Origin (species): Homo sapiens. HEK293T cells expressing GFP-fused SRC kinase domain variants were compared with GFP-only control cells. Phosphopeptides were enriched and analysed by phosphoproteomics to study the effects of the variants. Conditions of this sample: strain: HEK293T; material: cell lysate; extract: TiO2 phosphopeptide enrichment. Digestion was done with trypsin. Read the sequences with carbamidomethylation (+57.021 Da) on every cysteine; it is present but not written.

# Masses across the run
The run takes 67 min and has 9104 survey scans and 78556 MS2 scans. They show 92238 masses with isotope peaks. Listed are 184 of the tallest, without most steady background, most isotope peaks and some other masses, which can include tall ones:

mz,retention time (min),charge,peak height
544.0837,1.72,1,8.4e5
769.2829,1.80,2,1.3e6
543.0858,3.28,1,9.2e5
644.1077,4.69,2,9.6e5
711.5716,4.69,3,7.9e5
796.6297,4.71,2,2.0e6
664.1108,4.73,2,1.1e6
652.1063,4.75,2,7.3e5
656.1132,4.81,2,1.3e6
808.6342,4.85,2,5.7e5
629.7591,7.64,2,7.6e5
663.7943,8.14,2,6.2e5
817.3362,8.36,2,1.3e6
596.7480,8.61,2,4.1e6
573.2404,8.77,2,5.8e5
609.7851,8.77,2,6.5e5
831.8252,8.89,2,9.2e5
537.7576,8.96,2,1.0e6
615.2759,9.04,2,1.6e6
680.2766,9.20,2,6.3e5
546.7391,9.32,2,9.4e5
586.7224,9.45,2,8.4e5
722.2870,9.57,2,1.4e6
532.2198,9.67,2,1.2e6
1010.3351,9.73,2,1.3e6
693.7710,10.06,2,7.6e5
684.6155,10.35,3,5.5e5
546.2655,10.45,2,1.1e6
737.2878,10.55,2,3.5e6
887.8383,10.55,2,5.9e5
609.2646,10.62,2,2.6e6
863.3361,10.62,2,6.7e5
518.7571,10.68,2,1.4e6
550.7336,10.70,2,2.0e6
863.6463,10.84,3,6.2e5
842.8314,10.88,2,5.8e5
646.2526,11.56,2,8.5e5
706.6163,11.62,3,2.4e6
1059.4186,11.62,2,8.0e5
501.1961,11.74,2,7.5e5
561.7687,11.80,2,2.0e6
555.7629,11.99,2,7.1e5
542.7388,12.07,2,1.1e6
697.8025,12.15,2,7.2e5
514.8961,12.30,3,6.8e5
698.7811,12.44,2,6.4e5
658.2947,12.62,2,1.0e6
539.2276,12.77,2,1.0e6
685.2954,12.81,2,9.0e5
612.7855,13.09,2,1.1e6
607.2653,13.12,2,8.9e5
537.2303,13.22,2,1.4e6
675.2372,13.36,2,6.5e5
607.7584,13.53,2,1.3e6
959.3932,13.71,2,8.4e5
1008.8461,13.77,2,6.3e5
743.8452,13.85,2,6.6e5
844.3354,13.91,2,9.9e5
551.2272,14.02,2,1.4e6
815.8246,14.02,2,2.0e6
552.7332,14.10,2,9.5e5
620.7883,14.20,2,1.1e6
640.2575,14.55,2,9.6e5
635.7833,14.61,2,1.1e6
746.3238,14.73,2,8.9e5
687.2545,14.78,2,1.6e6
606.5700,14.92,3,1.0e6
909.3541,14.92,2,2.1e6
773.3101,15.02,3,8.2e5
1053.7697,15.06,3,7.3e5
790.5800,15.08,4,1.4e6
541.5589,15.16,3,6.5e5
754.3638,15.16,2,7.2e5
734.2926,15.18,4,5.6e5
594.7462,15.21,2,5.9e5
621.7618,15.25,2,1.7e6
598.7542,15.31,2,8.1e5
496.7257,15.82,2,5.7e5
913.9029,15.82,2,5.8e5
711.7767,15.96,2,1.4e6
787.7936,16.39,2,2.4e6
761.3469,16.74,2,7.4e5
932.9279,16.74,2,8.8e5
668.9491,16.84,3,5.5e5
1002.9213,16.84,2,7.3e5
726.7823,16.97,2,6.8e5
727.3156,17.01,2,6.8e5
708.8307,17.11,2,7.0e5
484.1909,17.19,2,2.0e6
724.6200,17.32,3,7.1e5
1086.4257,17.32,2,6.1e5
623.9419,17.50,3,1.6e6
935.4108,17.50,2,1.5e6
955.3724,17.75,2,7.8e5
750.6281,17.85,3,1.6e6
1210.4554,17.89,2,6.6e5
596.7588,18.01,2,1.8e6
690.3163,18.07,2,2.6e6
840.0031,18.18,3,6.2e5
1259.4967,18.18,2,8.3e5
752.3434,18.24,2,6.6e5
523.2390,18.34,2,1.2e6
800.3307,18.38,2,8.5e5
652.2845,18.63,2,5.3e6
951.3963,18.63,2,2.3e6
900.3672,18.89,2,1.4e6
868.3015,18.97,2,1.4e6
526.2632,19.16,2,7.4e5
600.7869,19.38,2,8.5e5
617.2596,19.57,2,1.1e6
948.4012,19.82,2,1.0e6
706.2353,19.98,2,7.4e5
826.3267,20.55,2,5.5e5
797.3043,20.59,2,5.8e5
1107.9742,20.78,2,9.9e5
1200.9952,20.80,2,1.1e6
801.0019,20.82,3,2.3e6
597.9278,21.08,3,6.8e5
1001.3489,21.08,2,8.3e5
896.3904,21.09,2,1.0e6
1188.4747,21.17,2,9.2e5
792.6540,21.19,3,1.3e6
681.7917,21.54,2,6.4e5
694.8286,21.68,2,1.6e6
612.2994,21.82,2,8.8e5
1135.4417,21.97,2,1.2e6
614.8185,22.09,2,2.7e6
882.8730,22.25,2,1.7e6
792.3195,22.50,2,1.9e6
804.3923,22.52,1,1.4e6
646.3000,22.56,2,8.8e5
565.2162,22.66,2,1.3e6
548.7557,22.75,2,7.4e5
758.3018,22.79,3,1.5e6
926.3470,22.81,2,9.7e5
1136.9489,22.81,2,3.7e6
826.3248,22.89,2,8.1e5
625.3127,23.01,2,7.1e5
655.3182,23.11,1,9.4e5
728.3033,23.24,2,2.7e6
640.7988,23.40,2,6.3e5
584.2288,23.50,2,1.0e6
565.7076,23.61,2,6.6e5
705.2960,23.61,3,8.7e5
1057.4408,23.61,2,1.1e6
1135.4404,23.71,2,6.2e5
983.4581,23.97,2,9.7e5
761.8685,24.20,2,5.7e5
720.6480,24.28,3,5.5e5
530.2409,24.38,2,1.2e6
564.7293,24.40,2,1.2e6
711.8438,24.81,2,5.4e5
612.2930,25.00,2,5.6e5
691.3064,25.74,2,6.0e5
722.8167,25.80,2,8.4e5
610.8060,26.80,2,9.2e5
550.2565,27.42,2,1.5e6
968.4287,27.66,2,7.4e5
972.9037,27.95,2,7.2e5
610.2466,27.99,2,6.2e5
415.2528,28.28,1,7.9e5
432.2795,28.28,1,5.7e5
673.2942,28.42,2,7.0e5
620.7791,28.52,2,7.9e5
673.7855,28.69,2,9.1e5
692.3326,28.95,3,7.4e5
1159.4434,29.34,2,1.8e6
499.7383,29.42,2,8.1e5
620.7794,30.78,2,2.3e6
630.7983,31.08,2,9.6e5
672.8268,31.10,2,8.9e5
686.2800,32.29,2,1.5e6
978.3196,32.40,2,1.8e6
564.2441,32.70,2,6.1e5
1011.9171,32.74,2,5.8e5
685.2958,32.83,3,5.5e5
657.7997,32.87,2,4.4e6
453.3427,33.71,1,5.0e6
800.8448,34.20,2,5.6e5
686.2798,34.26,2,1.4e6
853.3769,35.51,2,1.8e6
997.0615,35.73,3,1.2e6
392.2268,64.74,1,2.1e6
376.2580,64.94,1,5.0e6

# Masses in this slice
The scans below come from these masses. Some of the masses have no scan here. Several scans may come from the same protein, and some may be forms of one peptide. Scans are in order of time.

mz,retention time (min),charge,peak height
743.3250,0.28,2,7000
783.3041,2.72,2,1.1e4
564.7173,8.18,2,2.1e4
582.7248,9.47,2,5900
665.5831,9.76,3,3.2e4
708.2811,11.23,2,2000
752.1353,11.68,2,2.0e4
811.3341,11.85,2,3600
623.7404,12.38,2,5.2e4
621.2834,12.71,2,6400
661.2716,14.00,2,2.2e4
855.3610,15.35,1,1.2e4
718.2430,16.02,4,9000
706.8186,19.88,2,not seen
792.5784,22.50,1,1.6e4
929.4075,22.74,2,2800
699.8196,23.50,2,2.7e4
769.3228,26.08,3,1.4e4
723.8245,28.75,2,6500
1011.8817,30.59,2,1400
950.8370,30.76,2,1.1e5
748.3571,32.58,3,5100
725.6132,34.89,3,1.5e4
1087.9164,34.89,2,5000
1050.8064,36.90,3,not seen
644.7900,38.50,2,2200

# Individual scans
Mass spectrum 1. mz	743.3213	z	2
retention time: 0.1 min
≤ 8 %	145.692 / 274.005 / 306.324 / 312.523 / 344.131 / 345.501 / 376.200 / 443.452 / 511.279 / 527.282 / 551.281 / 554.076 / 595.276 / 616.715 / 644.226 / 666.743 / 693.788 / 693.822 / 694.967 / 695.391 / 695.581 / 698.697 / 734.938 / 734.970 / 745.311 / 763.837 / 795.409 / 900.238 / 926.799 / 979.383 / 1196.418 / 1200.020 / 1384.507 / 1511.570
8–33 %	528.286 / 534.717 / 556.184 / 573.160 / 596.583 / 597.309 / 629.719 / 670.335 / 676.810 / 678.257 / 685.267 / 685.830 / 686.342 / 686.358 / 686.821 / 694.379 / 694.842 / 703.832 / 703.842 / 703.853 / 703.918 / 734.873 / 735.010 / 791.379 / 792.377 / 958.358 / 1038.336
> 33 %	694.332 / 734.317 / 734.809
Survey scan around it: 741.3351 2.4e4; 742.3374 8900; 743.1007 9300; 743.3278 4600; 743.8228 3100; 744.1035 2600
What each peak is: y8 (958.358), b4 (528.286), b6 (686.358), b5-H2O (597.309), prec-H3PO4++ (694.332), prec-H2O++ (734.317), prec-NH3++ (734.809)
First choice: QRKDSAS[+79.9663]EEEAR (35%); QRKDS[+79.9663]ASEEEAR (25%)
From: Cell growth-regulating nucleolar protein (LYAR, Q9NX58), if the peptide is right

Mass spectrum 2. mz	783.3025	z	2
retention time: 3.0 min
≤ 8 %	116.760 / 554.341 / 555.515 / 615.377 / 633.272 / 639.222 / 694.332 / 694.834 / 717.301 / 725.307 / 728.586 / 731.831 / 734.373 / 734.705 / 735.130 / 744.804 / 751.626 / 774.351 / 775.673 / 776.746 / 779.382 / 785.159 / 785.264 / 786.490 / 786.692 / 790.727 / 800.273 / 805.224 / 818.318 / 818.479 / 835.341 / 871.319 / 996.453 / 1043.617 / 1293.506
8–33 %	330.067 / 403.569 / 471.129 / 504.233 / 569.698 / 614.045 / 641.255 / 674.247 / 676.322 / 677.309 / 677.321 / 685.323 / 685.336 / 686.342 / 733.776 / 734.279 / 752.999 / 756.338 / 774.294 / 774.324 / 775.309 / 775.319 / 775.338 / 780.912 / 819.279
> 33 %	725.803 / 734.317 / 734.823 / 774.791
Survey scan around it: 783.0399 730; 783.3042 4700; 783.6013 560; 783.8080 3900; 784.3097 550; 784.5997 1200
What each peak is: y4 (504.233), y5 (633.272), y6 (800.273), y7 (871.319), b7-H3PO4 (835.341), b11-H3PO4 (1293.506), prec-H3PO4++ (734.317), prec-H2O++ (774.294), prec-NH3++ (774.791), prec-H3PO4++ 13C (734.823)
First choice: QRKDS[+79.9663]AS[+79.9663]EEEAR (90%)
From: Cell growth-regulating nucleolar protein (LYAR, Q9NX58)

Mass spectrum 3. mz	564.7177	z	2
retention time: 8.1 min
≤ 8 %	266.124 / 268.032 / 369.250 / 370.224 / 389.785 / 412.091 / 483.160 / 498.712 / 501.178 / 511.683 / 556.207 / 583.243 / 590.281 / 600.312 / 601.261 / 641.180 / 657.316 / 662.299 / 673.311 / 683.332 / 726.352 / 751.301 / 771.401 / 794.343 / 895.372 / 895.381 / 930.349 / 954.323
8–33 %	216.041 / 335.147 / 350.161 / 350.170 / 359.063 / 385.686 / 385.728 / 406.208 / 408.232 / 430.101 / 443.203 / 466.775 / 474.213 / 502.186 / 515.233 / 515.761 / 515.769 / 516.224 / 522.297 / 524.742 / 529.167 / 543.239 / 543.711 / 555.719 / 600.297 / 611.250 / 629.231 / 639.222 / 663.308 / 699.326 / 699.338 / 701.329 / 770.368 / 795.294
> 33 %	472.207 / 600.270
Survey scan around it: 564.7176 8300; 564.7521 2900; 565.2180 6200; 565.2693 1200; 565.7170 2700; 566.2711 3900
What each peak is: y2 (335.147), y3 (472.207), y4 (600.270), y5 (699.338), y5++ (350.170), y6 (770.368), y6++ (385.686), y7++ (443.203), b2 (359.063), b3 (430.101), b4 (529.167), b7 (954.323), y4-NH3 (583.243), b3-H2O (412.091), b5-H2O (639.222), a1 (216.041), prec-H2O++ (555.719), prec-NH3++ (556.207), int(QH) (266.124)
First choice: Y[+79.9663]DAVQHCR (99%)
From: Choline-phosphate cytidylyltransferase A (PCYT1A, P49585)

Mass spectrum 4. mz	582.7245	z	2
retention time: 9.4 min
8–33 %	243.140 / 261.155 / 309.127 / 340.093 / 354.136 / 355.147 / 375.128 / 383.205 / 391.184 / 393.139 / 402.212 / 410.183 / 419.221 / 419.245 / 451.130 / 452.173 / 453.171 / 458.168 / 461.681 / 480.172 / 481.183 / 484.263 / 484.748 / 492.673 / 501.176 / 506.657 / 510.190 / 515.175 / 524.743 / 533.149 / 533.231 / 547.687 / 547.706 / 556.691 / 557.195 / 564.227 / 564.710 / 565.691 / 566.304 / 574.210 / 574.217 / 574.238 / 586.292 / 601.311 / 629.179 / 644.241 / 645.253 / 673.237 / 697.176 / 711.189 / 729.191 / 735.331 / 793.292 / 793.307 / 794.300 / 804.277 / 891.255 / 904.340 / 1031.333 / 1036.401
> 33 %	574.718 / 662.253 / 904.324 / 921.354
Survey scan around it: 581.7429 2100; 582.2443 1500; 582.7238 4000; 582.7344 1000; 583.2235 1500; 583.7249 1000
What each peak is: y2 (261.155), y4 (419.221), y5 (662.253), y6 (793.292), y7 (921.354), y5-H2O (644.241), y7-NH3 (904.324), y7-H2O++ (452.173), b3-H2O (354.136), b5-NH3 (729.191), prec-NH3++ (574.210)
First choice: ENQMY[+79.9663]GTNK (99%)
From: Kinesin-like protein KIF23 (KIF23, Q02241)

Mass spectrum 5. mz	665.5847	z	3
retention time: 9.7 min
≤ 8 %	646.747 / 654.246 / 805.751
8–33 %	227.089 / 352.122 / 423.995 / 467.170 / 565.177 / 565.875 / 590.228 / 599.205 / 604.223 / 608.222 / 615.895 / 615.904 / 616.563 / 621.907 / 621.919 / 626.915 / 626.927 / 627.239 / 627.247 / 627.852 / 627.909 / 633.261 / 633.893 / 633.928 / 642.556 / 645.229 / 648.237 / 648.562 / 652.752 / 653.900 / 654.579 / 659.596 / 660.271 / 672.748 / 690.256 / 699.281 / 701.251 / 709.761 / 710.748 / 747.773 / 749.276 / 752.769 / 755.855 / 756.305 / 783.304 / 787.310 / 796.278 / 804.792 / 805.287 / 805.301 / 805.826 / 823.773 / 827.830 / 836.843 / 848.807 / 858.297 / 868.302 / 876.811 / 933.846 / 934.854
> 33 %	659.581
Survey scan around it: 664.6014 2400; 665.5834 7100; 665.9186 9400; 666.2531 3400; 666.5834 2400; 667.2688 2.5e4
What each peak is: y10++ (646.747), y11++ (690.256), y12++ (747.773), y13++ (804.792), y14+++ (565.875), y15++ (876.811), y16++ (933.846), y13-NH3++ (796.278), y15-NH3++ (868.302), b6-NH3 (599.205), b12-H2O++ (701.251), prec-H2O+++ (659.581), y13++ 13C (805.287), y13++ 13C (805.301)
First choice: QNGSNDSDRY[+79.9663]SDNEEGK (80%); QNGSNDSDRYS[+79.9663]DNEEGK (10%)
From: Lamina-associated polypeptide 2, isoform alpha (TMPO, P42166)

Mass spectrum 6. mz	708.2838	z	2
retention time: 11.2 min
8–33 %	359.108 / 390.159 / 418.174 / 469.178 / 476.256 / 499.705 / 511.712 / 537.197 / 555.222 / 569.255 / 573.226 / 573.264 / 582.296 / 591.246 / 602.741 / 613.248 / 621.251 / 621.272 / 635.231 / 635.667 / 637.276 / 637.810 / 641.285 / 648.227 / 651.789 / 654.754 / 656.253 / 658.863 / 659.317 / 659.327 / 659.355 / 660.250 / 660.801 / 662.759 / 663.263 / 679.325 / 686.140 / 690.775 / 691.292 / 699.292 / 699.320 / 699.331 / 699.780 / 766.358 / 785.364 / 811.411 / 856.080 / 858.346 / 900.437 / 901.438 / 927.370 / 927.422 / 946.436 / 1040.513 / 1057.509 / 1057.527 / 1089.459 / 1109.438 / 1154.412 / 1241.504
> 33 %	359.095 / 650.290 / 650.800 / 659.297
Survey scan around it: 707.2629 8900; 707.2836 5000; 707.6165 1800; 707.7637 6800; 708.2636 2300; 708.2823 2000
What each peak is: y5 (659.327), y7 (927.370), y8++ (499.705), y10 (1241.504), y10++ (621.251), b10 (1154.412), y8-H3PO4 (900.437), y9-H2O (1109.438), y9-H2O++ (555.222), y11-NH3++ (656.253), prec-H3PO4++ (659.297), y8-H3PO4 13C (901.438)
First choice: SSNEATS[+79.9663]PYHSR (80%); SSNEAT[+79.9663]SPYHSR (10%)
From: Lysine-specific demethylase 7A (KDM7A, Q6ZMT4)

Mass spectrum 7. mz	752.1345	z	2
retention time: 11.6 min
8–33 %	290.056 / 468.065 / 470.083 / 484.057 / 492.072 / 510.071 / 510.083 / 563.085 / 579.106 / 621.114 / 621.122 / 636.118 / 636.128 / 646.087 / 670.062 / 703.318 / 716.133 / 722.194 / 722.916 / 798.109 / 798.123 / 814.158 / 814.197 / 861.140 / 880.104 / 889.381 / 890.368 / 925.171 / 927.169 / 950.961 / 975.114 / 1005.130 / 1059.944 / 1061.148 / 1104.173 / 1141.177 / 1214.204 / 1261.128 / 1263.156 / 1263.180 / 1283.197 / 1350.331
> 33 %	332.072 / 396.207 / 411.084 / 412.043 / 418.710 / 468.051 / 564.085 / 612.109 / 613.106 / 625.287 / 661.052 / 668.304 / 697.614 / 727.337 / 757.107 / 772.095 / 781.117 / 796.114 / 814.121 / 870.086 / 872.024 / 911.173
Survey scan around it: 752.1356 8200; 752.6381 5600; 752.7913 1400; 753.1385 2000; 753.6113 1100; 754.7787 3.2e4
What each peak is: none
First choice: not identified

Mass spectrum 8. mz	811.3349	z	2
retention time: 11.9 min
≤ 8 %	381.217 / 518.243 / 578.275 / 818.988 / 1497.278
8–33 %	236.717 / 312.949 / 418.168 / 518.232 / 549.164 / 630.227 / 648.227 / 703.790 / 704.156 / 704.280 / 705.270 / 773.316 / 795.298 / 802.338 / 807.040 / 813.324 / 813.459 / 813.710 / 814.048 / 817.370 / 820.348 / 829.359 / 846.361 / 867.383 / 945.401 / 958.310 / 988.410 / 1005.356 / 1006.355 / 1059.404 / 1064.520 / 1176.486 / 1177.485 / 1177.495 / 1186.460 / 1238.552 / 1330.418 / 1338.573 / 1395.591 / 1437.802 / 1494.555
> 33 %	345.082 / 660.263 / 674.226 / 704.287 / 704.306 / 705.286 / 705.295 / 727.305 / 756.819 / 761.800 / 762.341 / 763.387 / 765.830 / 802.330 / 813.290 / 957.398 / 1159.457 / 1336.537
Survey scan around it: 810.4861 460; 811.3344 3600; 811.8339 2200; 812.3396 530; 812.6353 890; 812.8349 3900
What each peak is: y3 (518.243), y6 (846.361), y9 (1176.486), y10 (1336.537), y11++ (704.287), y12++ (761.800), b6 (648.227), b9 (1005.356), y6-NH3 (829.359), y7-NH3 (957.398), y9-NH3 (1159.457), y10-NH3++ (660.263), b6-H2O (630.227), b11-NH3 (1330.418), prec-H3PO4++ (762.341), prec-H2O++ (802.330)
First choice: VDACSDQDNVY[+79.9663]KK (99%)
From: Zinc finger protein 654 (ZNF654, Q8IZM8)

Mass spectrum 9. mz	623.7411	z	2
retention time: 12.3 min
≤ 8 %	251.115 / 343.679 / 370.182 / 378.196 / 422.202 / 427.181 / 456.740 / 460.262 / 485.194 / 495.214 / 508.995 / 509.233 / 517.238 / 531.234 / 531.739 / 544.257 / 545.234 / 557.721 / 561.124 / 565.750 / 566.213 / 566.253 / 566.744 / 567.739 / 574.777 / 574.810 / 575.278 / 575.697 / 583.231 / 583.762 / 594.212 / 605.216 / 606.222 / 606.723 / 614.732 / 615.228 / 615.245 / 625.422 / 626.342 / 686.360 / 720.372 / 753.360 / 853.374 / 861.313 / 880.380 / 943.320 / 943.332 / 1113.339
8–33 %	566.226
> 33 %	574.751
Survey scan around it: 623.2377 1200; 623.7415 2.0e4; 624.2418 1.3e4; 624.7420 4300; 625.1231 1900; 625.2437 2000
What each peak is: y3 (460.262), y5 (686.360), y5++ (343.679), y6++ (427.181), y8++ (566.226), b4 (561.124), b7 (943.320), y6-H3PO4++ (378.196), y8-H3PO4++ (517.238), prec-H3PO4++ (574.751), prec-H2O++ (614.732), prec-NH3++ (615.228)
First choice: DYDS[+79.9663]PERER (90%)
From: RNA-binding protein 5 (RBM5, P52756)

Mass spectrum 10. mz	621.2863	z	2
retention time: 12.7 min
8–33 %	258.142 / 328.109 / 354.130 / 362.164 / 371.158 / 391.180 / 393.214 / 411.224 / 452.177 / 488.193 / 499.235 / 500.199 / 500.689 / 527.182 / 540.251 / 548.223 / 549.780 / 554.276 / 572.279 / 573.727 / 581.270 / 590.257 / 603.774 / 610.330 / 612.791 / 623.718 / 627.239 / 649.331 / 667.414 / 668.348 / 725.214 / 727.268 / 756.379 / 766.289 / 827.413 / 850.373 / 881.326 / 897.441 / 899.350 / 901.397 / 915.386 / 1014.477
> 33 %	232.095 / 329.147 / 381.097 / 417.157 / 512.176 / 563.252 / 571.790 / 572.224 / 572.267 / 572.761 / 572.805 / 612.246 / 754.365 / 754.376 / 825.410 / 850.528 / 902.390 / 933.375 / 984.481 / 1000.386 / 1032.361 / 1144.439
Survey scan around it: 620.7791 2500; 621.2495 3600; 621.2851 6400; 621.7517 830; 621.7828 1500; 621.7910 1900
What each peak is: y3 (411.224), y6 (610.330), y8 (754.376), y9 (825.410), b4 (417.157), b5 (488.193), y3-H2O (393.214), y7-H2O (649.331), b3-H2O (328.109)
First choice: EESAASGGAAYTK (90%)
From: Thyroid hormone receptor-associated protein 3 (THRAP3, Q9Y2W1)

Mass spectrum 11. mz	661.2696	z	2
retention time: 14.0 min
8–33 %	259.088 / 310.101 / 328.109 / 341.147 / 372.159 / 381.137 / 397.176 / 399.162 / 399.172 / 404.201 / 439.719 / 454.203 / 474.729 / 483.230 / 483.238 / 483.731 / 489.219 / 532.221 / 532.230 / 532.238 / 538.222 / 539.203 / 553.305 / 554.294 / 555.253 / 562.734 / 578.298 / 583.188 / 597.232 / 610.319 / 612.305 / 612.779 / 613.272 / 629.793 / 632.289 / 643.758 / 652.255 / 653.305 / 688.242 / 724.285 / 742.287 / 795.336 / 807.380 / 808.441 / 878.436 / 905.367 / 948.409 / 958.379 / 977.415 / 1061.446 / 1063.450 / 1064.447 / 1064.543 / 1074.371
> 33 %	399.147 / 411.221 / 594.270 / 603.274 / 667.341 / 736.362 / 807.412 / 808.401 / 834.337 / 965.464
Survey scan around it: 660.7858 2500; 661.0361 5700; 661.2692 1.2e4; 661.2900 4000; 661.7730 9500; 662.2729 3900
Relative to scan 10, the neutral mass is about 79.97 Da heavier. The peaks in common include that scan's y3 and y6. Shifted by that mass: that scan's y8 to 834.337, y9 to 905.367.
What each peak is: y3 (411.221), y5 (553.305), y6 (610.319), y7 (667.341), y8 (834.337), y9 (905.367), y11 (1063.450), y11++ (532.230), b2 (259.088), b11 (1074.371), y8-H3PO4 (736.362), y9-H3PO4 (807.412), y9-H3PO4++ (404.201), y10-H3PO4 (878.436), y10-H3PO4++ (439.719), y11-H3PO4 (965.464), y11-H3PO4++ (483.238), b3-H2O (328.109), b4-H2O (399.147), b9-H3PO4 (742.287), prec-H2O++ (652.255)
First choice: EESAAS[+79.9663]GGAAYTK (99%)
From: Thyroid hormone receptor-associated protein 3 (THRAP3, Q9Y2W1)

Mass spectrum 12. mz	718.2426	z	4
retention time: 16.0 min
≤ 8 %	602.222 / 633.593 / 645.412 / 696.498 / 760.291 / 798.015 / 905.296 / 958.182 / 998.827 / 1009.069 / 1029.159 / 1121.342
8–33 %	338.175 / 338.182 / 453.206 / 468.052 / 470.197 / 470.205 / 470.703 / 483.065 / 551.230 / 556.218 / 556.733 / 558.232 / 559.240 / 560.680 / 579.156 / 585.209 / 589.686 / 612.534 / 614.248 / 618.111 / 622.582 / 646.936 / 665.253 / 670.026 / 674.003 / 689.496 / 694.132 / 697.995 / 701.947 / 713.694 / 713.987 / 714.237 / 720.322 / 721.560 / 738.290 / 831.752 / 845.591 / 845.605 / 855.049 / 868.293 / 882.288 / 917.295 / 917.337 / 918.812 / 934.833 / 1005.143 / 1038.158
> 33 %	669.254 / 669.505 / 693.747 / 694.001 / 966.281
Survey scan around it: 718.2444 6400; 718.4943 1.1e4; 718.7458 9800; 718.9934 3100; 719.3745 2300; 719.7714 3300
What each peak is: y2 (338.182), y3 (453.206), y7++ (470.205), y9++ (556.218), y21+++ (905.296), b8++ (560.680), b15++ (966.281), b15-H3PO4++ (917.295), b16-H3PO4++ (998.827), prec-H3PO4++++ (693.747), prec-NH3++++ (713.987), prec-H3PO4++++ 13C (694.001), prec-NH3++++ 13C (714.237)
First choice: RNS[+79.9663]DRS[+79.9663]EDGY[+79.9663]HSDGDYGEHDYR (20%); RNSDRS[+79.9663]EDGY[+79.9663]HS[+79.9663]DGDYGEHDYR (10%); RNS[+79.9663]DRS[+79.9663]EDGYHS[+79.9663]DGDYGEHDYR (5%); RNS[+79.9663]DRSEDGY[+79.9663]HS[+79.9663]DGDYGEHDYR (5%)
From: RNA-binding protein 5 (RBM5, P52756), if the peptide is right

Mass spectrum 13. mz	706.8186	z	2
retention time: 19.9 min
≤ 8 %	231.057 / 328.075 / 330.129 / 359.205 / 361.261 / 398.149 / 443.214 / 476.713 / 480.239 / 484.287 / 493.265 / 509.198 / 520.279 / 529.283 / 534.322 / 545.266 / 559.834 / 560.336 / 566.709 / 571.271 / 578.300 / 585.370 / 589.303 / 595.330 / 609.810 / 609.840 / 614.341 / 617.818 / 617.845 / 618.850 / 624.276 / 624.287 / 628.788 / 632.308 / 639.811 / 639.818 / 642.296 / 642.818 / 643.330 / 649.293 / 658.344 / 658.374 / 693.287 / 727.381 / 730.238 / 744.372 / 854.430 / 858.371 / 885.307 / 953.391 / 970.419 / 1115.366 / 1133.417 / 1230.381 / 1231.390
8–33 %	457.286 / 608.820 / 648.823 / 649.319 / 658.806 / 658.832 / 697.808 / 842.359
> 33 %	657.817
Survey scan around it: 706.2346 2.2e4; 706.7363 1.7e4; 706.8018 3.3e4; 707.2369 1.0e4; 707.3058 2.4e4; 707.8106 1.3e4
What each peak is: y4 (457.286), y5 (624.287), y7 (842.359), y8 (970.419), y11++ (642.296), b3 (330.129), b4 (443.214), b5 (571.271), y8-NH3 (953.391), y8-H2O++ (476.713), y9-H3PO4++ (493.265), b8-H3PO4 (858.371), prec-H2O++ (697.808)
First choice: EEALQMSS[+79.9663]PGRK (98%)
From: Putative Polycomb group protein ASXL2 (ASXL2, Q76L83)

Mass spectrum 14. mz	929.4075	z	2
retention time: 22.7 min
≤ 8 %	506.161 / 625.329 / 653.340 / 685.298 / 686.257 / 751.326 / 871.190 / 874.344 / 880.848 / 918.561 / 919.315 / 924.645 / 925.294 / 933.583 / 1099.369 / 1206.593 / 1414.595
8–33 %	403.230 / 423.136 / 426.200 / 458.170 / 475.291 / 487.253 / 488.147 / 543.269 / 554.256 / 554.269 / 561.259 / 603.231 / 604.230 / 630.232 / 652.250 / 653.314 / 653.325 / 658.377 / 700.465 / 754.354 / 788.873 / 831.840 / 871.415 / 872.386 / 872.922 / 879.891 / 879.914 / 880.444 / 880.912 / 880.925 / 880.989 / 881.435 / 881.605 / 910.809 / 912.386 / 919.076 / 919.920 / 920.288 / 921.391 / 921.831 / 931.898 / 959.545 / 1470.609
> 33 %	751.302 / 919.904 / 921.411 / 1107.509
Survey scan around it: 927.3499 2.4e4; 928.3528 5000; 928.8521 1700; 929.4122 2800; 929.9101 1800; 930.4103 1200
What each peak is: y3 (403.230), y10 (1107.509), y10++ (554.256), y11 (1206.593), b4 (423.136), b7 (751.302), y15-NH3++ (788.873), b5-H3PO4 (426.200), b5-H2O (506.161), b7-H3PO4 (653.325)
First choice: S[+79.9663]PASTQVPCSSTTAEVR (70%); SPAS[+79.9663]TQVPCSSTTAEVR (10%); SPAST[+79.9663]QVPCSSTTAEVR (5%)
From: C2 domain-containing protein 3 (C2CD3, Q4AC94)

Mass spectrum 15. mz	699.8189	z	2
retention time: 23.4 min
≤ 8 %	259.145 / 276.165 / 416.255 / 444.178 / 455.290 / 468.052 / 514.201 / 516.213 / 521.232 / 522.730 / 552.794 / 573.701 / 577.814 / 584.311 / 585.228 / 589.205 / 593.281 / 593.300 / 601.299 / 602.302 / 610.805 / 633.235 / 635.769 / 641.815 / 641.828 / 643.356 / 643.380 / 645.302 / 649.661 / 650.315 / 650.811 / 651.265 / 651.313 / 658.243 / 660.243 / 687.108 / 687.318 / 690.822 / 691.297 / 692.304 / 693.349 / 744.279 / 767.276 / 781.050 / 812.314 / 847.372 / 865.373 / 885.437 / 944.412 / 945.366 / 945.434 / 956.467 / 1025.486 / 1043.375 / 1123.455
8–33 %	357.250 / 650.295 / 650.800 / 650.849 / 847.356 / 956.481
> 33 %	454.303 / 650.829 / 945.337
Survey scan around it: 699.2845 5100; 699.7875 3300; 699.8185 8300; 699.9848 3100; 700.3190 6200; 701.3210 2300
What each peak is: y3 (357.250), y4 (454.303), y9 (885.437), y10 (956.467), y11 (1123.455), y12++ (635.769), b4 (514.201), b9 (945.337), y11-H3PO4 (1025.486), b2-NH3 (259.145), b7-H3PO4 (645.302), b8-H2O (812.314), b9-H3PO4 (847.356), b10-H3PO4 (944.412), b11-H3PO4++ (521.232), prec-H3PO4++ (650.829), prec-H2O++ (690.822), prec-NH3++ (691.297)
First choice: KFS[+79.9663]AGGDSDPPLK (99%)
From: Zinc finger CCCH domain-containing protein 11A (ZC3H11A, O75152)

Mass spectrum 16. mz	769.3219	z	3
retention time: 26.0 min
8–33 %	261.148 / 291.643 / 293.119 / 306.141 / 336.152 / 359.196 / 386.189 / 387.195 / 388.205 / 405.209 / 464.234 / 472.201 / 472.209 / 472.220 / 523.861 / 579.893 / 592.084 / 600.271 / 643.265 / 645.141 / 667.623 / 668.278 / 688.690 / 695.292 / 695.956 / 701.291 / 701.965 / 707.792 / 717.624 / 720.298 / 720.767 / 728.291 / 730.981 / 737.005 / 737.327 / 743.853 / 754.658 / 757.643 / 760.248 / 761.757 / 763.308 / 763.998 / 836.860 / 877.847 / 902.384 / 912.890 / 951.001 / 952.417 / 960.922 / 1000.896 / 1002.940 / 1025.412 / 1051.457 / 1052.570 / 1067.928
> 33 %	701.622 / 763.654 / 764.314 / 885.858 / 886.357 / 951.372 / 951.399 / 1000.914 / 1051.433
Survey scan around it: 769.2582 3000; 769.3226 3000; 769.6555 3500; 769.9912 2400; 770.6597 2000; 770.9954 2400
What each peak is: y3 (472.209), y4 (600.271), y11++ (764.314), y13++ (885.858), y14++ (951.372), y15++ (1000.914), y16++ (1051.433), y16+++ (701.291), b3 (306.141), b4 (405.209), b4-H2O (387.195), prec-H2O+++ (763.308), prec-NH3+++ (763.654)
First choice: GFTVMNENERY[+79.9663]DAVQHCR (90%)
From: Choline-phosphate cytidylyltransferase A (PCYT1A, P49585)

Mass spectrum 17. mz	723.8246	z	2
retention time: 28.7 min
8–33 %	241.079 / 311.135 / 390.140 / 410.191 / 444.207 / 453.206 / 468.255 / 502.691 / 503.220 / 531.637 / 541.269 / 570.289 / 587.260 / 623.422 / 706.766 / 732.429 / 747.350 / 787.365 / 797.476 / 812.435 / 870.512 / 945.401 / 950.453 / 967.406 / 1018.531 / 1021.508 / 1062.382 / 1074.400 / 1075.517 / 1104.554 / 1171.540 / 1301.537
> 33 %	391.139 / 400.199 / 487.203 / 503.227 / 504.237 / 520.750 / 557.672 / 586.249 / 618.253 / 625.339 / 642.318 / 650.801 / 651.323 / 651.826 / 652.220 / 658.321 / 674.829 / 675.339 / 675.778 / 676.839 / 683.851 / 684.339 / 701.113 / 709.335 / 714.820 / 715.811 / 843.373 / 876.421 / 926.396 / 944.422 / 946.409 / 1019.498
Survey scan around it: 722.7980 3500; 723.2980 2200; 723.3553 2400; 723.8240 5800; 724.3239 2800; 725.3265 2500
What each peak is: y2 (390.140), y3 (503.227), b3 (400.199), b5 (586.249), b7 (843.373), b8 (944.422), b8-H2O (926.396), b9-NH3++ (520.750), prec-H3PO4++ (674.829), prec-H2O++ (714.820)
First choice: RQDADAWTLY[+79.9663]K (99%)
From: Nonsense-mediated mRNA decay factor SMG5 (SMG5, Q9UPR3)

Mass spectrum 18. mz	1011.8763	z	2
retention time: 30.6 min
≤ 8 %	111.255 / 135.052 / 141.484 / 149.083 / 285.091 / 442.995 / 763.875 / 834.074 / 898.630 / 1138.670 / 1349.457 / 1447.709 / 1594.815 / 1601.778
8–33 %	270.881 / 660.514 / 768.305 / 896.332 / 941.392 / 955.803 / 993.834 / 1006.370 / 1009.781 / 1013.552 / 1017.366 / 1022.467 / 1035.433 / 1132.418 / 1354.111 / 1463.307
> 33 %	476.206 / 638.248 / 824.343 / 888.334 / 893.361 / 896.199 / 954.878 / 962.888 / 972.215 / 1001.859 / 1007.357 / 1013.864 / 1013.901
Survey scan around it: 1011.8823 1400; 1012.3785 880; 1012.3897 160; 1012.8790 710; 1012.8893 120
What each peak is: y4 (476.206), y9 (1006.370), b7 (888.334), b8 (1017.366), b9 (1132.418), prec-H3PO4++ (962.888)
First choice: DYLLS[+79.9663]ESEDEGDNDGER (50%); DY[+79.9663]LLSESEDEGDNDGER (20%); DYLLSES[+79.9663]EDEGDNDGER (20%)
From: U3 small nucleolar RNA-associated protein 14 homolog A (UTP14A, Q9BVJ6)

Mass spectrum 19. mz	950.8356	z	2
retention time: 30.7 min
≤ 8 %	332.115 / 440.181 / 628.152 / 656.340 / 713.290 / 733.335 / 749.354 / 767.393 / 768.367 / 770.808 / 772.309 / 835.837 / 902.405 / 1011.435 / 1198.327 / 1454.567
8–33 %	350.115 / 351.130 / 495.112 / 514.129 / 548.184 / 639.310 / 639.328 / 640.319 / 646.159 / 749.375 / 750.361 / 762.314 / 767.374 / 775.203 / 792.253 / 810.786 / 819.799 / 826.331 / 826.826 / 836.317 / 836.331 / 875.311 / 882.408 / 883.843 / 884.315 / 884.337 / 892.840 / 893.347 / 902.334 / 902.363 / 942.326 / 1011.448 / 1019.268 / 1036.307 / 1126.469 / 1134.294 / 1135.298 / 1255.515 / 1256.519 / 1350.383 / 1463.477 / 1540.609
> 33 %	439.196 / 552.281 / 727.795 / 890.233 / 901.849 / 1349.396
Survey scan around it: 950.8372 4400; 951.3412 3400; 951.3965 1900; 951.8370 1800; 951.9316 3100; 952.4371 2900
What each peak is: y5 (646.159), y6 (775.203), y7 (890.233), y8 (1019.268), y9 (1134.294), y11 (1349.396), b3 (439.196), b4 (552.281), b5 (639.310), b6 (767.374), b7 (882.408), b8 (1011.448), b9 (1126.469), b10 (1255.515), y3-H3PO4 (332.115), y5-H3PO4 (548.184), y5-H2O (628.152), y7-H3PO4 (792.253), y9-H3PO4 (1036.307), b6-H2O (749.354), b12-NH3 (1454.567), b13-H3PO4 (1540.609), prec-H3PO4++ (901.849), prec-NH3++ (942.326), b10 13C (1256.519)
First choice: YFQISQDEDESES[+79.9663]ED (55%); YFQISQDEDES[+79.9663]ESED (40%)
From: Ribosomal protein eL22-like (RPL22L1, Q6P5R6)

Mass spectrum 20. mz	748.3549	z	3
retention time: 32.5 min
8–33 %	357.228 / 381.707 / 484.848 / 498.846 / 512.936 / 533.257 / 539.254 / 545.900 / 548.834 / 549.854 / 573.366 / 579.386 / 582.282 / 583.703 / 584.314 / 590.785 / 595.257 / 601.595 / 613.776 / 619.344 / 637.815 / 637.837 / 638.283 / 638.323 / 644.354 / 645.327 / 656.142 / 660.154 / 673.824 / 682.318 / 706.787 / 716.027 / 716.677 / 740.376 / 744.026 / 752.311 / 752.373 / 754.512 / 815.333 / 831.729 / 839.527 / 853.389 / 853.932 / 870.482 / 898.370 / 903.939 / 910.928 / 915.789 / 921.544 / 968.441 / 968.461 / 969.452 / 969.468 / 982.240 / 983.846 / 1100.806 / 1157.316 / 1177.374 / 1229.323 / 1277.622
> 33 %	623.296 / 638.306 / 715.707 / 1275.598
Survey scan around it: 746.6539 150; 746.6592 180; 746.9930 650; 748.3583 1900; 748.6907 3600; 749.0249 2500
What each peak is: y11 (1275.598), y11++ (638.306), y17++ (903.939), b5 (595.257), b9 (968.461), b10++ (533.257), b12++ (638.323), b17++ (910.928), b6-H3PO4 (584.314), b9-H3PO4 (870.482), b9 13C (969.468)
First choice: RLS[+79.9663]SASTGKPPLSVEDDFEK (55%); RLSS[+79.9663]ASTGKPPLSVEDDFEK (25%); RLSSAS[+79.9663]TGKPPLSVEDDFEK (10%)
From: Zinc finger CCCH domain-containing protein 11A (ZC3H11A, O75152) (or a close relative)

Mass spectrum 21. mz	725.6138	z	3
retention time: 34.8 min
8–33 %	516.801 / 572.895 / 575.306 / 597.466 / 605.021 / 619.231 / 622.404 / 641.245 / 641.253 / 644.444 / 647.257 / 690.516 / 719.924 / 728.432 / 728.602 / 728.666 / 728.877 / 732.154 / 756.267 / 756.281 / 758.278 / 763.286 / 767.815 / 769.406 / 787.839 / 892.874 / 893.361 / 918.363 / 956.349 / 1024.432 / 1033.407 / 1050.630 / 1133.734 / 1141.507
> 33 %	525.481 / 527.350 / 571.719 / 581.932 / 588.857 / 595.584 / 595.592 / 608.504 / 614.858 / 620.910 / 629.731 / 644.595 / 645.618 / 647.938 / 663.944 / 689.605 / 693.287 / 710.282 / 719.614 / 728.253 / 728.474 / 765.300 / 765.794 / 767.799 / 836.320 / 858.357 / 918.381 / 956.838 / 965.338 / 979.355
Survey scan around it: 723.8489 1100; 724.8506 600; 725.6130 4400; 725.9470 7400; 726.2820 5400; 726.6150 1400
What each peak is: y4 (647.257), y7 (918.381), y8 (1033.407), y11++ (710.282), y12++ (767.799), y13++ (836.320), y14++ (892.874), y14+++ (595.584), b4 (641.245), b5 (756.281), b8++ (571.719), b14++ (979.355), prec-H2O+++ (719.614), prec-NH3+++ (719.924)
First choice: Y[+79.9663]FLHDDRDDGVDY[+79.9663]WAK (99%)
From: Bcl-2-associated transcription factor 1 (BCLAF1, Q9NYF8)

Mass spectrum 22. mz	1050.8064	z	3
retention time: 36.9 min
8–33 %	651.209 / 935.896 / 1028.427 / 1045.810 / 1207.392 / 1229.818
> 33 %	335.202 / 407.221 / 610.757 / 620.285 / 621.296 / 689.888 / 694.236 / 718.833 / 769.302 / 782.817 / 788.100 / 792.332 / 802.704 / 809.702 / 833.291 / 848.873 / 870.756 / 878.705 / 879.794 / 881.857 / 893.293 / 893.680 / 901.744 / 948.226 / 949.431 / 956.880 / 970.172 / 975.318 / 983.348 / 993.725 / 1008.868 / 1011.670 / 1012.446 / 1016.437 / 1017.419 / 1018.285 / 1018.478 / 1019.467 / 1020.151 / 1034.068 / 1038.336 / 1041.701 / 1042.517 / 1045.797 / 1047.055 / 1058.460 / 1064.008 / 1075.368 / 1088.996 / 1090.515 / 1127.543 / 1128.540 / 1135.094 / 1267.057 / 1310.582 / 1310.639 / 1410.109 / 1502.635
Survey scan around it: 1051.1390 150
What each peak is: y6 (620.285), y15++ (792.332), y16++ (848.873), y19++ (1012.446)
First choice: VEGSPTEEANLPTELQDNSLS[+79.9663]PAASEAGEK (55%); VEGSPTEEANLPTELQDNS[+79.9663]LSPAASEAGEK (5%)
From: Lipopolysaccharide-responsive and beige-like anchor protein (LRBA, P50851), if the peptide is right

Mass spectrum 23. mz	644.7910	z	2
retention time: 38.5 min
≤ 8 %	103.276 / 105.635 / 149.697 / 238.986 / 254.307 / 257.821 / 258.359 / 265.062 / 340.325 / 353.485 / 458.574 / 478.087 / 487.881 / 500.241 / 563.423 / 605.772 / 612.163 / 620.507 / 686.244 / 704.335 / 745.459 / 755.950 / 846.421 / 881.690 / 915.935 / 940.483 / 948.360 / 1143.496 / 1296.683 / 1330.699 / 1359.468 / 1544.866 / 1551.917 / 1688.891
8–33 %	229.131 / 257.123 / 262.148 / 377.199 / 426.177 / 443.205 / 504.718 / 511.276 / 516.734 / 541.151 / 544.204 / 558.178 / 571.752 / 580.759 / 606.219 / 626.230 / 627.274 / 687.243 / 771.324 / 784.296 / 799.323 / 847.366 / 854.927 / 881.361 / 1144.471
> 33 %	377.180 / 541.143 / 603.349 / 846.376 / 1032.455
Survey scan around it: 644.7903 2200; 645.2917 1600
What each peak is: y2 (262.148), y3 (377.180), y5 (603.349), y6 (846.376), y7 (1032.455), y7++ (516.734), y8++ (580.759), b3 (257.123), b4 (443.205), b5 (686.244), b6 (799.323), y8-NH3 (1143.496), y8-H2O++ (571.752), b4-NH3 (426.177), a3 (229.131), a6 (771.324), int(QWY[+79.9663]) (558.178)
First choice: GAQWY[+79.9663]LIDSR (99%)
From: Ubiquitin carboxyl-terminal hydrolase 4 (USP4, Q13107)

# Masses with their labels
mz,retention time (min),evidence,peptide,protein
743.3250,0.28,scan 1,QRKDSAS[+79.9663]EEEAR (only a guess),"LYAR, if the peptide is right"
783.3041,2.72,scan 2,QRKDS[+79.9663]AS[+79.9663]EEEAR,LYAR
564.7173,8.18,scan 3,Y[+79.9663]DAVQHCR,PCYT1A
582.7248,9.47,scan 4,ENQMY[+79.9663]GTNK,KIF23
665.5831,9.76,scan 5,QNGSNDSDRY[+79.9663]SDNEEGK (site uncertain),TMPO
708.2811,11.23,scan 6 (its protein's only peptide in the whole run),SSNEATS[+79.9663]PYHSR (site uncertain),KDM7A (rests on one peptide)
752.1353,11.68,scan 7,no label,-
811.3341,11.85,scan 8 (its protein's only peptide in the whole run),VDACSDQDNVY[+79.9663]KK,ZNF654 (rests on one peptide)
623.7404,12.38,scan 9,DYDS[+79.9663]PERER,RBM5
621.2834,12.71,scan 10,EESAASGGAAYTK,THRAP3
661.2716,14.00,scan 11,EESAAS[+79.9663]GGAAYTK,THRAP3
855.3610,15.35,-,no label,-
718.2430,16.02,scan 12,RNS[+79.9663]DRS[+79.9663]EDGY[+79.9663]HSDGDYGEHDYR (only a guess),"RBM5, if the peptide is right"
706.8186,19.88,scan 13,EEALQMSS[+79.9663]PGRK,ASXL2
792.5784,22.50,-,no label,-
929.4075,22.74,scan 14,S[+79.9663]PASTQVPCSSTTAEVR (site uncertain),C2CD3
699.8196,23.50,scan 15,KFS[+79.9663]AGGDSDPPLK,ZC3H11A
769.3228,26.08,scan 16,GFTVMNENERY[+79.9663]DAVQHCR,PCYT1A
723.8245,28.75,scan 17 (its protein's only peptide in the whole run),RQDADAWTLY[+79.9663]K,SMG5 (rests on one peptide)
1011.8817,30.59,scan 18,DYLLS[+79.9663]ESEDEGDNDGER (site uncertain),UTP14A
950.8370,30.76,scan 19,YFQISQDEDESES[+79.9663]ED (site uncertain),RPL22L1
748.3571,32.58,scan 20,RLS[+79.9663]SASTGKPPLSVEDDFEK (site uncertain),ZC3H11A (or a close relative)
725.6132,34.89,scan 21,Y[+79.9663]FLHDDRDDGVDY[+79.9663]WAK,BCLAF1
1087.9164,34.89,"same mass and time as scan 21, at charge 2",Y[+79.9663]FLHDDRDDGVDY[+79.9663]WAK,BCLAF1
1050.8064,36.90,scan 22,VEGSPTEEANLPTELQDNSLS[+79.9663]PAASEAGEK (uncertain),"LRBA, if the peptide is right"
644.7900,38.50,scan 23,GAQWY[+79.9663]LIDSR,USP4

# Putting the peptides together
- Scans 3 and 16: 2 peptides of Choline-phosphate cytidylyltransferase A (PCYT1A, P49585). These scans cover residues 123-140 of its 367 residues.
- Scans 15 and 20: 2 peptides of Zinc finger CCCH domain-containing protein 11A (ZC3H11A, O75152). These scans cover residues 288-300 and 756-775 of its 810 residues. 1 of the peptides could also come from a close relative.